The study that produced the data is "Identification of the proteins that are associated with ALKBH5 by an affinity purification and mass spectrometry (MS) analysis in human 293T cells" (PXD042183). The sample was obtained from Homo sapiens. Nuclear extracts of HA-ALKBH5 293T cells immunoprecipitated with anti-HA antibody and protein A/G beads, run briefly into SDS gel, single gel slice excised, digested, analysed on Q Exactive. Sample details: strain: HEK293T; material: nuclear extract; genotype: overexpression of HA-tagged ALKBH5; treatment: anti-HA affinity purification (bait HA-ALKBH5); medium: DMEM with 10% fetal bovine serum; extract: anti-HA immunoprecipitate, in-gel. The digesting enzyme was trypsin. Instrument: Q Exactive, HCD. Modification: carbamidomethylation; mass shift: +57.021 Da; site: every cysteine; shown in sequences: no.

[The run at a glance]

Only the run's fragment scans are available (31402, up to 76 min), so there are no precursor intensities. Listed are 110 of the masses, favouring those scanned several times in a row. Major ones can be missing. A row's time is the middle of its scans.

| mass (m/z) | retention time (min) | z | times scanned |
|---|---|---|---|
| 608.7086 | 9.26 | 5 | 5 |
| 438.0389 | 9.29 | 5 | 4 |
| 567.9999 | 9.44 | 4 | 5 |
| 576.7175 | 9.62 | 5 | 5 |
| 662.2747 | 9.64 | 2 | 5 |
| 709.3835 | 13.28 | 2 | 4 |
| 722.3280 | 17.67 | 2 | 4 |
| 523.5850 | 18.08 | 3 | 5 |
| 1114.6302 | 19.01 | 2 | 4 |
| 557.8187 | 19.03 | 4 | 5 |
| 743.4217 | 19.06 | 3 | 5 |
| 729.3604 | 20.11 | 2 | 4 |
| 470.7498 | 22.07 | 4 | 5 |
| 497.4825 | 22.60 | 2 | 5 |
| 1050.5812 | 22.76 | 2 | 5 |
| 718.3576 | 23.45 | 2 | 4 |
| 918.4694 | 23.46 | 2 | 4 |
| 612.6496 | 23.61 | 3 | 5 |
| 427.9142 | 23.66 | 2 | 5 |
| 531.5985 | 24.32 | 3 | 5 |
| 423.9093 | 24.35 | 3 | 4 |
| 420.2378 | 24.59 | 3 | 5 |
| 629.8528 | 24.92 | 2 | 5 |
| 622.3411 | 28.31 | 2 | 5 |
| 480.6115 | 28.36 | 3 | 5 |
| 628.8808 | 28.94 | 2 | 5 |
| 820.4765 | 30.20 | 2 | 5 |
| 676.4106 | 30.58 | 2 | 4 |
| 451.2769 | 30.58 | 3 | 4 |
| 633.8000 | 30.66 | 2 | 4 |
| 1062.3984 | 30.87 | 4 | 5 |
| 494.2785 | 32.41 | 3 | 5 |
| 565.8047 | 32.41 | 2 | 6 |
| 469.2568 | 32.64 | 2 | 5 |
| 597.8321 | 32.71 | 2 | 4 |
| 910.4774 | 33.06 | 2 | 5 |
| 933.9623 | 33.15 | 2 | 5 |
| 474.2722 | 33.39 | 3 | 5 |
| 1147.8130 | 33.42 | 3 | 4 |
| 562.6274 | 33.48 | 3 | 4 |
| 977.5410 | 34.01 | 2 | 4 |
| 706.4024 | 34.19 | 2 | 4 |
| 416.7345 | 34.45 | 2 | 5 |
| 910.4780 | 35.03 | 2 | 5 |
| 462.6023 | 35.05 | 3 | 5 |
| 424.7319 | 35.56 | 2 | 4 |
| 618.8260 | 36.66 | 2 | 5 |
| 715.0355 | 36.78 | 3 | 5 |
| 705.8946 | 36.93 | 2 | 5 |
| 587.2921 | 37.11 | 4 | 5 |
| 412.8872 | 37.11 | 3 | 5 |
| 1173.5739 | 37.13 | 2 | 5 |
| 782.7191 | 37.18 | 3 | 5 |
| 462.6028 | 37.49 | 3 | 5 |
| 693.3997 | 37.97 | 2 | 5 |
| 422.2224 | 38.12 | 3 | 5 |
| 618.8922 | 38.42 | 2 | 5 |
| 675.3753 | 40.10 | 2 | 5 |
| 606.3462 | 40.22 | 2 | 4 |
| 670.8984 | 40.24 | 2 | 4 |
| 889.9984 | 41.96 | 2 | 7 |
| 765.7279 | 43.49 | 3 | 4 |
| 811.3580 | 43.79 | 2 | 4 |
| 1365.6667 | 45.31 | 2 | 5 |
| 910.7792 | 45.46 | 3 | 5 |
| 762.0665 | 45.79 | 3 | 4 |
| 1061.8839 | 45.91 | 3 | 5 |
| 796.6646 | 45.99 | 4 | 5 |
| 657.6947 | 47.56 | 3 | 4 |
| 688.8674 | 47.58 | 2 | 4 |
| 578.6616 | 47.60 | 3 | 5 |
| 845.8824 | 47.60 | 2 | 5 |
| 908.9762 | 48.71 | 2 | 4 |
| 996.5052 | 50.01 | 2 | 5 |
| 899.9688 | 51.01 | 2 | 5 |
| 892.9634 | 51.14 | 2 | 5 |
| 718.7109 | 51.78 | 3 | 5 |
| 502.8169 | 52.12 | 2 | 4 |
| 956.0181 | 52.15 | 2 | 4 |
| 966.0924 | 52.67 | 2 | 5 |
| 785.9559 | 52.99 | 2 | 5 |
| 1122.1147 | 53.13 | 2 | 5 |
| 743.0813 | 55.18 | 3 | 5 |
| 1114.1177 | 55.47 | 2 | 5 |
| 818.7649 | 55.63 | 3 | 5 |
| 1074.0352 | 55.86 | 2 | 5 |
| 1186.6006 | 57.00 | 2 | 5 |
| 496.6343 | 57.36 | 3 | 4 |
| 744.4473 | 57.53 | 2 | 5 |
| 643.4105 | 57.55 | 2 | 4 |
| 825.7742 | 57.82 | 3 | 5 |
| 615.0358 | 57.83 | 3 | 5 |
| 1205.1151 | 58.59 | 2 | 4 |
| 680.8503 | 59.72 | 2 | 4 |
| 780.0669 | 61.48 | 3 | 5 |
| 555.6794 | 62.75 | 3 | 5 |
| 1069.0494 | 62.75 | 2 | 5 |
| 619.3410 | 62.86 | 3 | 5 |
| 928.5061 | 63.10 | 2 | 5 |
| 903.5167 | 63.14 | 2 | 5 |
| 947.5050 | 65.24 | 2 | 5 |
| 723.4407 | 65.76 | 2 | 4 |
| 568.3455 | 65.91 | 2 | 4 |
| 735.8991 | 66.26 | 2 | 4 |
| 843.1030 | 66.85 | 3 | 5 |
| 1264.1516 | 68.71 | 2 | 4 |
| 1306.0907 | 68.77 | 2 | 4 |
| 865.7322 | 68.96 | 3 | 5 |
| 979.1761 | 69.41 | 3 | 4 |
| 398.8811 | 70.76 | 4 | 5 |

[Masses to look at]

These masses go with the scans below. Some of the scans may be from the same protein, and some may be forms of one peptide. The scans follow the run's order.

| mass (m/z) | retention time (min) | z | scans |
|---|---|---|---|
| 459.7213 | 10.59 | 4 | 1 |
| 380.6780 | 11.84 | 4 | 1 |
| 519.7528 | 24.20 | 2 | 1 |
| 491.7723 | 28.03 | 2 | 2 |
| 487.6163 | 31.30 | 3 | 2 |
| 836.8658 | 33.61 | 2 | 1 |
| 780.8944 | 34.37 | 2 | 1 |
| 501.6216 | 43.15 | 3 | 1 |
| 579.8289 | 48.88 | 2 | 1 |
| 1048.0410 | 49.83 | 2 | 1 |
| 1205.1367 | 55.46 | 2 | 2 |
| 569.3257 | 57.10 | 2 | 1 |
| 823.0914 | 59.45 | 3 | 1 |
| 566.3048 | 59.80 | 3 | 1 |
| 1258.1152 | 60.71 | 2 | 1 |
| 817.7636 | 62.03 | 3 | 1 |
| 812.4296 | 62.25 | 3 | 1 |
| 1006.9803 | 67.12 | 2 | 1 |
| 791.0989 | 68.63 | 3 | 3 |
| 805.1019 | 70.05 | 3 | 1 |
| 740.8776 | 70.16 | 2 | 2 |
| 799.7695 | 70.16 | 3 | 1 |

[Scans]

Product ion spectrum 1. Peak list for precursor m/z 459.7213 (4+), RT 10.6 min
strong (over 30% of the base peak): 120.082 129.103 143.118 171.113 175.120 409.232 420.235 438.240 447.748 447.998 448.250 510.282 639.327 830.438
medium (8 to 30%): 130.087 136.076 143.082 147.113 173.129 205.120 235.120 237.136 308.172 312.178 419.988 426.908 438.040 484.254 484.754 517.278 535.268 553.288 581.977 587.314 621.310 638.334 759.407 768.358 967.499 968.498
Peptide candidates:
1. AASVHTVGEDTEETPHR, 90%
Protein: Ribonucleases P/MRP protein subunit POP1 (POP1, Q99575)
Explained peaks: 143.082 = b2 | 175.120 = y1 | 205.120 = y3++ | 312.178 = y2 | 409.232 = y3 | 510.282 = y4 | 621.310 = y5-H2O | 639.327 = y5 | 768.358 = y6

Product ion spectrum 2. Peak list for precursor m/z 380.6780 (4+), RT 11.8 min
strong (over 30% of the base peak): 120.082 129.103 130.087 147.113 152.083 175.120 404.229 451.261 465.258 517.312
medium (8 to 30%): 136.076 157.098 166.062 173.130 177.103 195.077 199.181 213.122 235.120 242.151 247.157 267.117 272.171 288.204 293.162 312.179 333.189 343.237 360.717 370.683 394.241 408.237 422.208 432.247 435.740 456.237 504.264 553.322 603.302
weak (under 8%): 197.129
Peptide candidates:
1. (ac)-HLEM(ox)NPHFGSHR, 80%
Protein: ATP-dependent RNA helicase A (DHX9, Q08211), if the peptide is right
Explained peaks: 120.082 = imm F | 152.083 = a1 | 175.120 = y1 | 293.162 = b2 | 312.179 = y2 | 370.683 = y6++ | 422.208 = b3 | 456.237 = y4 | 603.302 = y5

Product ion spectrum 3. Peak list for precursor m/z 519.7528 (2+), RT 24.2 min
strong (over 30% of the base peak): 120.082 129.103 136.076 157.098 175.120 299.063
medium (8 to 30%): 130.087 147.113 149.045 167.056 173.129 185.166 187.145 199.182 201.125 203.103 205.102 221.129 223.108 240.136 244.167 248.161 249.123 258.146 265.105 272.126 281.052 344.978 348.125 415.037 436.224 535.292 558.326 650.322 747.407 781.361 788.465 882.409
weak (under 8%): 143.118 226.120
Peptide candidates:
1. GVTMDVGMTK, 99%
Protein: HBS1-like protein (HBS1L, Q9Y450)
Explained peaks: 129.103 = a2 | 130.087 = y1-NH3 | 147.113 = y1 | 157.098 = b2 | 240.136 = b3-H2O | 248.161 = y2 | 258.146 = b3 | 272.126 = internal DVG | 348.125 = internal TMD | 436.224 = y4 | 535.292 = y5 | 650.322 = y6 | 781.361 = y7 | 882.409 = y8

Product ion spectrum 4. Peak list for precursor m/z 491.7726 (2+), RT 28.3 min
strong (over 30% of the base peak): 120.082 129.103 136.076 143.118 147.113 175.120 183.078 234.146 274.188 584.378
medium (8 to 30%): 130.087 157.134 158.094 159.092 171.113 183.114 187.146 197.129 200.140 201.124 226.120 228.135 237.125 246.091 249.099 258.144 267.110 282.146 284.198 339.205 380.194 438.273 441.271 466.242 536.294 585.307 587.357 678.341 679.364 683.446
Peptide candidates: unidentified

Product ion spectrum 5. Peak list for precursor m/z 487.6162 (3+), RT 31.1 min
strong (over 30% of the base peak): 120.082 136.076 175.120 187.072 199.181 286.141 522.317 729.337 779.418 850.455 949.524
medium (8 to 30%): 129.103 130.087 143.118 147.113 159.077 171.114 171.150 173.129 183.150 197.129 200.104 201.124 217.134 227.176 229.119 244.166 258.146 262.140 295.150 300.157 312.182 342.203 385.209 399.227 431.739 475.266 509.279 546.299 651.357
Peptide candidates:
1. ILDAVVAQEPLHR, 99%
Protein: 116 kDa U5 small nuclear ribonucleoprotein component (EFTUD2, Q15029)
Explained peaks: 143.118 = internal AV-CO | 159.077 = internal DA-CO | 171.114 = internal AV | 175.120 = y1 | 187.072 = internal DA | 199.181 = a2 | 200.104 = internal AQ | 201.124 = internal LD-CO | 227.176 = b2 | 229.119 = internal LD | 286.141 = internal DAV | 295.150 = y2-NH3 | 300.157 = internal LDA | 312.182 = y2 | 342.203 = b3 | 385.209 = internal DAVV | 399.227 = internal LDAV | 475.266 = y8++ | 522.317 = y4 | 651.357 = y5 | 779.418 = y6 | 850.455 = y7 | 949.524 = y8

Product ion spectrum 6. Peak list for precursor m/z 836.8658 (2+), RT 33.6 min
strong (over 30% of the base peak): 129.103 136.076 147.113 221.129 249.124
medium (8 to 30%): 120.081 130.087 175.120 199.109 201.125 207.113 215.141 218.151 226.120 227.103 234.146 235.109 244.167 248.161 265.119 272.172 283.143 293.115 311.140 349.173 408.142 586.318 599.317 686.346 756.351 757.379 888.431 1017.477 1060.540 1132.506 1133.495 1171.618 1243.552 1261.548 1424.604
Peptide candidates:
1. TFYEDEMASHLDSK, 99%
Protein: A-kinase anchor protein 8-like (AKAP8L, Q9ULX6)
Explained peaks: 120.081 = imm F | 129.103 = y1-H2O | 130.087 = y1-NH3 | 136.076 = imm Y | 147.113 = y1 | 221.129 = a2 | 234.146 = y2 | 249.124 = b2 | 265.119 = internal YE-CO | 283.143 = internal FY-CO | 293.115 = internal YE | 311.140 = internal FY | 349.173 = y3 | 408.142 = internal YED | 599.317 = y5 | 686.346 = y6 | 757.379 = y7 | 888.431 = y8 | 1017.477 = y9 | 1132.506 = y10 | 1261.548 = y11 | 1424.604 = y12

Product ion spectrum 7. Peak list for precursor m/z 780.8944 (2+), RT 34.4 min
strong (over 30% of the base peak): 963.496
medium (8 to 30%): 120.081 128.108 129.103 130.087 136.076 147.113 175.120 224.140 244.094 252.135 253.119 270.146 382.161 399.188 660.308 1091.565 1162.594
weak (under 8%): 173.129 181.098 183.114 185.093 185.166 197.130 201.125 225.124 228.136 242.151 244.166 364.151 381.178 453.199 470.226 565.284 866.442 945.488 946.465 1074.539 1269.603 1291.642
Peptide candidates:
1. (ac)-LNEAQPSTIATSMR, 55%
Protein: Eukaryotic translation initiation factor 6 (EIF6, P56537), if the peptide is right
Explained peaks: 128.108 = a1 | 175.120 = y1 | 185.093 = internal PS | 242.151 = a2 | 244.094 = internal NE | 252.135 = b2-H2O | 253.119 = b2-NH3 | 270.146 = b2 | 381.178 = b3-H2O | 382.161 = b3-NH3 | 399.188 = b3 | 453.199 = b4-NH3 | 470.226 = b4 | 565.284 = y5 | 866.442 = y8 | 945.488 = y9-H2O | 946.465 = y9-NH3 | 963.496 = y9 | 1074.539 = y10-NH3 | 1091.565 = y10 | 1162.594 = y11 | 1291.642 = y12

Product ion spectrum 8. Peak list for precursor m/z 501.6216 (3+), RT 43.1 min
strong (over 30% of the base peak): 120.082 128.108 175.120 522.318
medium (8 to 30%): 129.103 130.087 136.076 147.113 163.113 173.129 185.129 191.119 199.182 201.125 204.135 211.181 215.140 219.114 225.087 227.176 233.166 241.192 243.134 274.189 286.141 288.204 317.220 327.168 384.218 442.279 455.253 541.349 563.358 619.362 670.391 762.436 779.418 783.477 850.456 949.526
Relative to scan 5, this peptide measures about 42.02 Da heavier. Recurring here: that scan's y1, y4, y6, y7 and y8. Shifted by that mass: scan 5's b3 to 384.218.
Peptide candidates:
1. (ac)-ILDAVVAQEPLHR, 80%
Protein: 116 kDa U5 small nuclear ribonucleoprotein component (EFTUD2, Q15029), if the peptide is right
Explained peaks: 128.108 = a1 | 175.120 = y1 | 241.192 = a2 | 286.141 = internal DAV | 384.218 = b3 | 455.253 = b4 | 522.318 = y4 | 779.418 = y6 | 850.456 = y7 | 949.526 = y8

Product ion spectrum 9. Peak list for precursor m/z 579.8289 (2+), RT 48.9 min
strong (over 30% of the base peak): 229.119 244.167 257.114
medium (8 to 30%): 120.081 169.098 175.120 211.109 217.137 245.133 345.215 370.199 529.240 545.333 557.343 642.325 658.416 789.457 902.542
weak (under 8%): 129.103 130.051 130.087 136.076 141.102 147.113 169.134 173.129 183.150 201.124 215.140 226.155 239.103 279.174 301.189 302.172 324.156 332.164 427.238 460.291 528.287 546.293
Peptide candidates:
1. (ac)-DVLMISLTPK, 80%
Explained peaks: 129.103 = y1-H2O | 130.051 = a1 | 130.087 = y1-NH3 | 147.113 = y1 | 173.129 = internal IS-CO | 201.124 = internal IS | 215.140 = internal LT | 217.137 = internal LM-CO | 226.155 = y2-H2O | 229.119 = a2 | 239.103 = b2-H2O | 244.167 = y2 | 245.133 = internal LM | 257.114 = b2 | 302.172 = internal SLT | 332.164 = internal MIS | 345.215 = y3 | 370.199 = b3 | 545.333 = y5 | 658.416 = y6 | 789.457 = y7 | 902.542 = y8

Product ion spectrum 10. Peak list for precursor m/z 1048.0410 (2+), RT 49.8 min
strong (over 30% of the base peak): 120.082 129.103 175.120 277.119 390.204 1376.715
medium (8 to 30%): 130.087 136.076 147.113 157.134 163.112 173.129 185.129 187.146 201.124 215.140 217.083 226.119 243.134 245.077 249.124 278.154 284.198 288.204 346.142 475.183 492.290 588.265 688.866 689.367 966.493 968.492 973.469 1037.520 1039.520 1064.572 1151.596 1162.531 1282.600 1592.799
Peptide candidates:
1. FELLSEPQSGDLTSVTLMK, 99%
Protein: WD repeat-containing protein 55 (WDR55, Q9H6Y2)
Explained peaks: 120.082 = imm F | 129.103 = y1-H2O | 130.087 = y1-NH3 | 147.113 = y1 | 173.129 = internal LS-CO | 187.146 = internal LT-CO | 201.124 = internal LS | 215.140 = internal LT | 217.083 = internal SE | 226.119 = internal PQ | 243.134 = internal EL | 249.124 = a2 | 277.119 = b2 | 278.154 = y2 | 390.204 = b3 | 492.290 = y4 | 688.866 = y13++ | 689.367 = y13++ iso1 | 1039.520 = precursor-NH3++ | 1064.572 = y10 | 1151.596 = y11 | 1376.715 = y13 | 1592.799 = y15

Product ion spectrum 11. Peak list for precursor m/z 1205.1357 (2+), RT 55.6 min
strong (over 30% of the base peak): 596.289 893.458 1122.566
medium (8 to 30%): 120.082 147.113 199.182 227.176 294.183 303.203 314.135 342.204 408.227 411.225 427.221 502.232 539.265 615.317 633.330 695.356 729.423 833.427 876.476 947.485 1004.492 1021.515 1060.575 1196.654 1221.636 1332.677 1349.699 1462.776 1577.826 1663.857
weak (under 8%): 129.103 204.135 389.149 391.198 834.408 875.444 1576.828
Peptide candidates:
1. LLDFGSLSNLQVTQPTVGMNFK, 99%
Protein: Small ribosomal subunit protein eS17 (RPS17, P08708)
Explained peaks: 120.082 = imm F | 129.103 = y1-H2O | 147.113 = y1 | 199.182 = a2 | 227.176 = b2 | 294.183 = y2 | 342.204 = b3 | 391.198 = y3-NH3 | 408.227 = y3 | 539.265 = y4 | 596.289 = y5 | 615.317 = b6-H2O | 633.330 = b6 | 695.356 = y6 | 875.444 = y8-H2O | 893.458 = y8 | 947.485 = b9 | 1004.492 = y9-NH3 | 1021.515 = y9 | 1060.575 = b10 | 1122.566 = y10 | 1221.636 = y11 | 1332.677 = y12-NH3 | 1349.699 = y12 | 1462.776 = y13 | 1576.828 = y14 | 1577.826 = y14 iso1 | 1663.857 = y15

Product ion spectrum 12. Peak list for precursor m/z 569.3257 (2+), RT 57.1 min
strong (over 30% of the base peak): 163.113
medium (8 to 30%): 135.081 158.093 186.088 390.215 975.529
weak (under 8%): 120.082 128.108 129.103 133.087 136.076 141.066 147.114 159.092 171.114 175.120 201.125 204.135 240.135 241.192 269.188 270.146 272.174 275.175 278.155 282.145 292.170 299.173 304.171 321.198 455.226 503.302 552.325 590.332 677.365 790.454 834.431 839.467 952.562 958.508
Peptide candidates:
1. GGALELHGQKK, 90%
Protein: Cell migration-inducing and hyaluronan-binding protein (CEMIP, Q8WUJ3)
Explained peaks: 129.103 = y1-H2O | 147.114 = y1 | 158.093 = a3 | 186.088 = b3 | 299.173 = b4 | 503.302 = y9-H2O++ | 952.562 = y8

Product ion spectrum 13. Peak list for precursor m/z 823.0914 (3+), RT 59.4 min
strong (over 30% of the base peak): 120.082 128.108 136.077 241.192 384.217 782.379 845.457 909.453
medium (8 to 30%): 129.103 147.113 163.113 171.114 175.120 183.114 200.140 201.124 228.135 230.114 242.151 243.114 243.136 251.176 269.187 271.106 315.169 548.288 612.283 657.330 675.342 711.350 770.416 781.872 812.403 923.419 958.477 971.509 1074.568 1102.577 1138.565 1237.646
Peptide candidates:
1. (ac)-LLDFGSLSNLQVTQPTVGM(ox)NFK, 85%
Protein: Small ribosomal subunit protein eS17 (RPS17, P08708)
Explained peaks: 120.082 = imm F | 128.108 = a1 | 129.103 = y1-H2O | 147.113 = y1 | 183.114 = internal SL-H2O | 200.140 = internal NL-CO | 201.124 = internal SL | 228.135 = internal NL | 230.114 = internal TQ | 241.192 = a2 | 242.151 = internal LQ | 251.176 = b2-H2O | 269.187 = b2 | 315.169 = internal LSN | 384.217 = b3 | 548.288 = y5-CH4SO | 612.283 = y5 | 657.330 = b6-H2O | 675.342 = b6 | 711.350 = y6 | 770.416 = b7-H2O | 812.403 = y7 | 845.457 = y8-CH4SO | 909.453 = y8 | 1074.568 = y10-CH4SO | 1102.577 = b10 | 1138.565 = y10 | 1237.646 = y11

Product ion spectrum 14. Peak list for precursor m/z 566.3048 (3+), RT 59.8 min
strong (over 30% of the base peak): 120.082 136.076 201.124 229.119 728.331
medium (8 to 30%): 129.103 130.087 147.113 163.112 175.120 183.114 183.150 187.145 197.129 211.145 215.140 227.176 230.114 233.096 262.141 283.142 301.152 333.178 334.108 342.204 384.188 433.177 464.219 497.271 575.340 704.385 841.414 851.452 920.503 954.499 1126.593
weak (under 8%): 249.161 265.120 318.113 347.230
Peptide candidates:
1. DLITQATLLYTMADK, 99%
Protein: RNA polymerase-associated protein CTR9 homolog (CTR9, Q6PD62)
Explained peaks: 129.103 = y1-H2O | 130.087 = y1-NH3 | 136.076 = imm Y | 147.113 = y1 | 187.145 = internal IT-CO | 197.129 = internal IT-H2O | 201.124 = a2 | 215.140 = internal IT | 227.176 = internal LI | 229.119 = b2 | 230.114 = internal TQ | 233.096 = internal TM | 262.141 = y2 | 265.120 = internal YT | 283.142 = internal TQA-H2O | 301.152 = internal TQA | 318.113 = internal MAD | 333.178 = y3 | 342.204 = b3 | 464.219 = y4 | 728.331 = y6 | 841.414 = y7 | 954.499 = y8 | 1126.593 = y10

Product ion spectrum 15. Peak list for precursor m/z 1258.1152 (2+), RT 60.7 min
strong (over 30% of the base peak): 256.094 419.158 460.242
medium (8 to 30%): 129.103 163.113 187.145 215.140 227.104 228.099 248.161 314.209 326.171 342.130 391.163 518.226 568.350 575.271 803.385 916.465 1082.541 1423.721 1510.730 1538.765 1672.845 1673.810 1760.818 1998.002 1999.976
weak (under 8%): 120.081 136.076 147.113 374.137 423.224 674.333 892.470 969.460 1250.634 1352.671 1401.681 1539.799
Peptide candidates:
1. (+26)-DNYVPEVSALDQEIIEVDPDTK, 85%
Protein: Small ribosomal subunit protein eS17 (RPS17, P08708)
Explained peaks: 129.103 = y1-H2O | 136.076 = imm Y | 147.113 = y1 | 227.104 = internal PE | 228.099 = a2 | 248.161 = y2 | 256.094 = b2 | 326.171 = internal VPE | 391.163 = a3 | 419.158 = b3 | 460.242 = y4 | 518.226 = b4 | 575.271 = y5 | 674.333 = y6 | 803.385 = y7 | 916.465 = y8 | 1401.681 = y12 | 1672.845 = y15 | 1998.002 = y18

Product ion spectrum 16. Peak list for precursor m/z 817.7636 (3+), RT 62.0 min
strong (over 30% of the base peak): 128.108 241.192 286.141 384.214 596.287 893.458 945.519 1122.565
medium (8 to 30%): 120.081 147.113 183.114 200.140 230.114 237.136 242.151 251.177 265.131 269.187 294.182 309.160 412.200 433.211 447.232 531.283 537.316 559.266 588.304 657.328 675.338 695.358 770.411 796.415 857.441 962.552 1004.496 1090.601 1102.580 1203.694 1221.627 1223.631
Relative to scan 13, this peptide measures about 15.98 Da lighter. Shared peaks include scan 13's b2, b3, b6, b10 and y1. Moved by the same mass: that scan's y5 to 596.287, y6 to 695.358, y8 to 893.458, y10 to 1122.565.
Peptide candidates:
1. (ac)-LLDFGSLSNLQVTQPTVGMNFK, 85%
Protein: Small ribosomal subunit protein eS17 (RPS17, P08708)
Explained peaks: 120.081 = imm F | 128.108 = a1 | 147.113 = y1 | 230.114 = internal TQ | 241.192 = a2 | 242.151 = internal LQ | 251.177 = b2-H2O | 269.187 = b2 | 294.182 = y2 | 384.214 = b3 | 433.211 = internal LDFG | 447.232 = y8++ | 531.283 = b4 | 588.304 = b5 | 596.287 = y5 | 657.328 = b6-H2O | 675.338 = b6 | 695.358 = y6 | 770.411 = b7-H2O | 857.441 = b8-H2O | 893.458 = y8 | 1004.496 = y9-NH3 | 1102.580 = b10 | 1122.565 = y10 | 1221.627 = y11

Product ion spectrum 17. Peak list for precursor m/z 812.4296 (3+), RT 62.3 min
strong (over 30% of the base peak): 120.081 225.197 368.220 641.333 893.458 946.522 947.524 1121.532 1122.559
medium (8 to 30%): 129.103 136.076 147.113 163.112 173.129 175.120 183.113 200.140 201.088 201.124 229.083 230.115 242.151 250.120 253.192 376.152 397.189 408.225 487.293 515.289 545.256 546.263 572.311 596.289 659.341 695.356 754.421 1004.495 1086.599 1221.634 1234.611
Against scan 11, the neutral mass is about 26.01 Da heavier. Shared peaks include scan 11's y1, y3, y5, y6, y8, y10 and y11. Shifted by that mass: scan 11's b2 to 253.192, b3 to 368.220, b6 to 659.341.
Peptide candidates:
1. (+26)-LLDFGSLSNLQVTQPTVGMNFK, 90%
Protein: Small ribosomal subunit protein eS17 (RPS17, P08708)
Explained peaks: 120.081 = imm F | 129.103 = y1-H2O | 147.113 = y1 | 173.129 = internal SL-CO | 183.113 = internal SL-H2O | 201.124 = internal SL | 225.197 = a2 | 230.115 = internal TQ | 242.151 = internal LQ | 253.192 = b2 | 368.220 = b3 | 408.225 = y3 | 487.293 = a4 | 515.289 = b4 | 572.311 = b5 | 596.289 = y5 | 641.333 = b6-H2O | 659.341 = b6 | 695.356 = y6 | 754.421 = b7-H2O | 893.458 = y8 | 1004.495 = y9-NH3 | 1122.559 = y10 | 1221.634 = y11

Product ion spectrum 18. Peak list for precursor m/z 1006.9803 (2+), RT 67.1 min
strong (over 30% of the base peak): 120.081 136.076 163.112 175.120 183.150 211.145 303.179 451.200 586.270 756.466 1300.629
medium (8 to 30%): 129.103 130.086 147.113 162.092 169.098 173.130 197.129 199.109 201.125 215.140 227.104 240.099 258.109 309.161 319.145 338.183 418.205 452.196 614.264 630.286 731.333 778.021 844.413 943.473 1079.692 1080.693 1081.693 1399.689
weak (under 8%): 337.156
Peptide candidates:
1. (ac)-FFGGYVPEMVLTPDDQR, 85%
Protein: Methionine--tRNA ligase, cytoplasmic (MARS1, P56192)
Explained peaks: 120.081 = imm F | 136.076 = imm Y | 162.092 = a1 | 175.120 = y1 | 197.129 = internal VP | 199.109 = internal TP | 215.140 = internal LT | 227.104 = internal PE | 303.179 = y2 | 309.161 = a2 | 319.145 = b2-H2O | 337.156 = b2 | 418.205 = y3 | 451.200 = b4 | 586.270 = a5 | 614.264 = b5 | 630.286 = y5 | 731.333 = y6 | 844.413 = y7 | 1300.629 = y11 | 1399.689 = y12

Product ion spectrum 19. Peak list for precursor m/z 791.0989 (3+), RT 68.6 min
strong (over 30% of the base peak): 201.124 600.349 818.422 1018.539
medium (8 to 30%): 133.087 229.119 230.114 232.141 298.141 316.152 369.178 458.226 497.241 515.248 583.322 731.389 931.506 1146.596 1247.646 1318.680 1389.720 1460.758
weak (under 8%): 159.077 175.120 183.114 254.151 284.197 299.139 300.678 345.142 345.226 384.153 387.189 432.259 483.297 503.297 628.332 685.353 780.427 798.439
Peptide candidates:
1. DLSAAGIGLLAAATQSLSMPASLGR, 99%
Protein: Matrin-3 (MATR3, P43243)
Explained peaks: 159.077 = internal SA | 175.120 = y1 | 201.124 = a2 | 229.119 = b2 | 230.114 = internal TQ | 232.141 = y2 | 284.197 = internal IGL | 298.141 = b3-H2O | 300.678 = y6++ | 316.152 = b3 | 345.226 = y3 | 369.178 = b4-H2O | 387.189 = b4 | 432.259 = y4 | 458.226 = b5 | 497.241 = b6-H2O | 503.297 = y5 | 515.248 = b6 | 583.322 = y6-NH3 | 600.349 = y6 | 628.332 = b7 | 685.353 = b8 | 731.389 = y7 | 780.427 = b9-H2O | 798.439 = b9 | 818.422 = y8 | 931.506 = y9 | 1018.539 = y10 | 1146.596 = y11 | 1247.646 = y12 | 1318.680 = y13 | 1389.720 = y14 | 1460.758 = y15

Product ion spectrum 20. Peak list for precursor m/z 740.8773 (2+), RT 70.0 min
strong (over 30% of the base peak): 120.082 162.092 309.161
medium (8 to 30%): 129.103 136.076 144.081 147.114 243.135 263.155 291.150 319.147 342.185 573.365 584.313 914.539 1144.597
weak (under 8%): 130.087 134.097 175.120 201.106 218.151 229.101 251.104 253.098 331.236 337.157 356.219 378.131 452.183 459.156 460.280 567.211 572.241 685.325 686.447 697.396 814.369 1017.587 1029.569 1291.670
Peptide candidates:
1. (ac)-FFDDPMLLELAK, 85%
Protein: 116 kDa U5 small nuclear ribonucleoprotein component (EFTUD2, Q15029)
Explained peaks: 120.082 = imm F | 129.103 = y1-H2O | 130.087 = y1-NH3 | 147.114 = y1 | 162.092 = a1 | 201.106 = internal PM-CO | 218.151 = y2 | 229.101 = internal PM | 243.135 = internal LE | 309.161 = a2 | 319.147 = b2-H2O | 331.236 = y3 | 337.157 = b2 | 342.185 = internal PML | 356.219 = internal LLE | 378.131 = internal FDD | 452.183 = b3 | 459.156 = internal DDPM | 460.280 = y4 | 567.211 = b4 | 573.365 = y5 | 584.313 = internal PMLLE | 686.447 = y6 | 697.396 = internal PMLLEL | 914.539 = y8 | 1029.569 = y9 | 1144.597 = y10 | 1291.670 = y11

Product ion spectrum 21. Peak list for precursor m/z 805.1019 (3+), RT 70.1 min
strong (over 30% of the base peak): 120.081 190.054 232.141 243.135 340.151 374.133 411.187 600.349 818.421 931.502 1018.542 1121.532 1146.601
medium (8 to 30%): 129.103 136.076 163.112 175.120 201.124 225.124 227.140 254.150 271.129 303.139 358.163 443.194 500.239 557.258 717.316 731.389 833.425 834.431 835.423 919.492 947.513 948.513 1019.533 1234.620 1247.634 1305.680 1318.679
Compared with scan 19, this peptide measures about 42.01 Da heavier. Shared peaks include that scan's y6, y7, y8, y9, y10, y11, y12 and y13. Shifted by that mass: scan 19's b2 to 271.129, b3 to 358.163, b5 to 500.239, b6 to 557.258.
Peptide candidates:
1. (ac)-DLSAAGIGLLAAATQSLSMPASLGR, 85%
Protein: Matrin-3 (MATR3, P43243)
Explained peaks: 175.120 = y1 | 201.124 = internal LS | 232.141 = y2 | 243.135 = a2 | 271.129 = b2 | 340.151 = b3-H2O | 358.163 = b3 | 411.187 = b4-H2O | 500.239 = b5 | 557.258 = b6 | 600.349 = y6 | 731.389 = y7 | 818.421 = y8 | 931.502 = y9 | 948.513 = y20-H2O++ | 1018.542 = y10 | 1146.601 = y11 | 1247.634 = y12 | 1318.679 = y13

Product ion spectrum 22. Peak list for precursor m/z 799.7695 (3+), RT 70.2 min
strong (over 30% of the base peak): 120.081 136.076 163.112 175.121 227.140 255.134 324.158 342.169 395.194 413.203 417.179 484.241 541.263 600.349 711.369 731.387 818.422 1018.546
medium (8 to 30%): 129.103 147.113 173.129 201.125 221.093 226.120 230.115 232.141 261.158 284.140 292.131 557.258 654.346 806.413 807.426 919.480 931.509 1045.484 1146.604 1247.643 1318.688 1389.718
Compared with scan 19, this peptide measures about 26.01 Da heavier. Recurring here: that scan's y7, y8, y9, y10, y11, y12, y13 and y14. Moved by the same mass: that scan's b2 to 255.134, b3 to 342.169, b4 to 413.203, b5 to 484.241, b6 to 541.263.
Peptide candidates:
1. (+26)-DLSAAGIGLLAAATQSLSMPASLGR, 90%
Protein: Matrin-3 (MATR3, P43243)
Explained peaks: 173.129 = internal LS-CO | 175.121 = y1 | 201.125 = internal LS | 227.140 = a2 | 230.115 = internal TQ | 232.141 = y2 | 255.134 = b2 | 324.158 = b3-H2O | 342.169 = b3 | 395.194 = b4-H2O | 413.203 = b4 | 484.241 = b5 | 541.263 = b6 | 600.349 = y6 | 654.346 = b7 | 711.369 = b8 | 731.387 = y7 | 818.422 = y8 | 931.509 = y9 | 1018.546 = y10 | 1146.604 = y11 | 1247.643 = y12 | 1318.688 = y13 | 1389.718 = y14

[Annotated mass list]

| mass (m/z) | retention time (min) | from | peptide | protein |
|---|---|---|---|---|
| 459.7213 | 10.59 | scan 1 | AASVHTVGEDTEETPHR | POP1 |
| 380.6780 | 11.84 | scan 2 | (ac)-HLEM(ox)NPHFGSHR (uncertain) | DHX9, if the peptide is right |
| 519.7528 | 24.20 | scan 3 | GVTMDVGMTK | HBS1L |
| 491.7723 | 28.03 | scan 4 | not assigned | - |
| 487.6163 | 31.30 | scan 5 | ILDAVVAQEPLHR | EFTUD2 |
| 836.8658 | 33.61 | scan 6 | TFYEDEMASHLDSK | AKAP8L |
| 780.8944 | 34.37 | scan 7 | (ac)-LNEAQPSTIATSMR (uncertain) | EIF6, if the peptide is right |
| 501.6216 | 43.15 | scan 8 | (ac)-ILDAVVAQEPLHR (uncertain) | EFTUD2, if the peptide is right |
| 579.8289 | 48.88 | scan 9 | (ac)-DVLMISLTPK (uncertain) | - |
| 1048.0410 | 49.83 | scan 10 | FELLSEPQSGDLTSVTLMK | WDR55 |
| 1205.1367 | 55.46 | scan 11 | LLDFGSLSNLQVTQPTVGMNFK | RPS17 |
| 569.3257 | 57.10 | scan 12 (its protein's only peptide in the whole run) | GGALELHGQKK | CEMIP (rests on one peptide) |
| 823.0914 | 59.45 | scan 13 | (ac)-LLDFGSLSNLQVTQPTVGM(ox)NFK | RPS17 |
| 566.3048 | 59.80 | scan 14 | DLITQATLLYTMADK | CTR9 |
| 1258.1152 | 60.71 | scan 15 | (+26)-DNYVPEVSALDQEIIEVDPDTK | RPS17 |
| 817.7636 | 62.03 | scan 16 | (ac)-LLDFGSLSNLQVTQPTVGMNFK | RPS17 |
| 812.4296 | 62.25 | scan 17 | (+26)-LLDFGSLSNLQVTQPTVGMNFK | RPS17 |
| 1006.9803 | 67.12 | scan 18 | (ac)-FFGGYVPEMVLTPDDQR | MARS1 |
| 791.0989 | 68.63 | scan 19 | DLSAAGIGLLAAATQSLSMPASLGR | MATR3 |
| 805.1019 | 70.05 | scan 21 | (ac)-DLSAAGIGLLAAATQSLSMPASLGR | MATR3 |
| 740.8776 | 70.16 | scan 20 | (ac)-FFDDPMLLELAK | EFTUD2 |
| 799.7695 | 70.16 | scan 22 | (+26)-DLSAAGIGLLAAATQSLSMPASLGR | MATR3 |

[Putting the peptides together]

- Scans 5 and 20: 2 peptides of 116 kDa U5 small nuclear ribonucleoprotein component (EFTUD2, Q15029). These scans cover residues 791-803 and 952-963 of its 972 residues. Scan 8 may belong here too.
- Scans 11, 13, 15, 16 and 17: 2 peptides of Small ribosomal subunit protein eS17 (RPS17, P08708). These scans cover residues 82-103 and 108-129 of its 135 residues.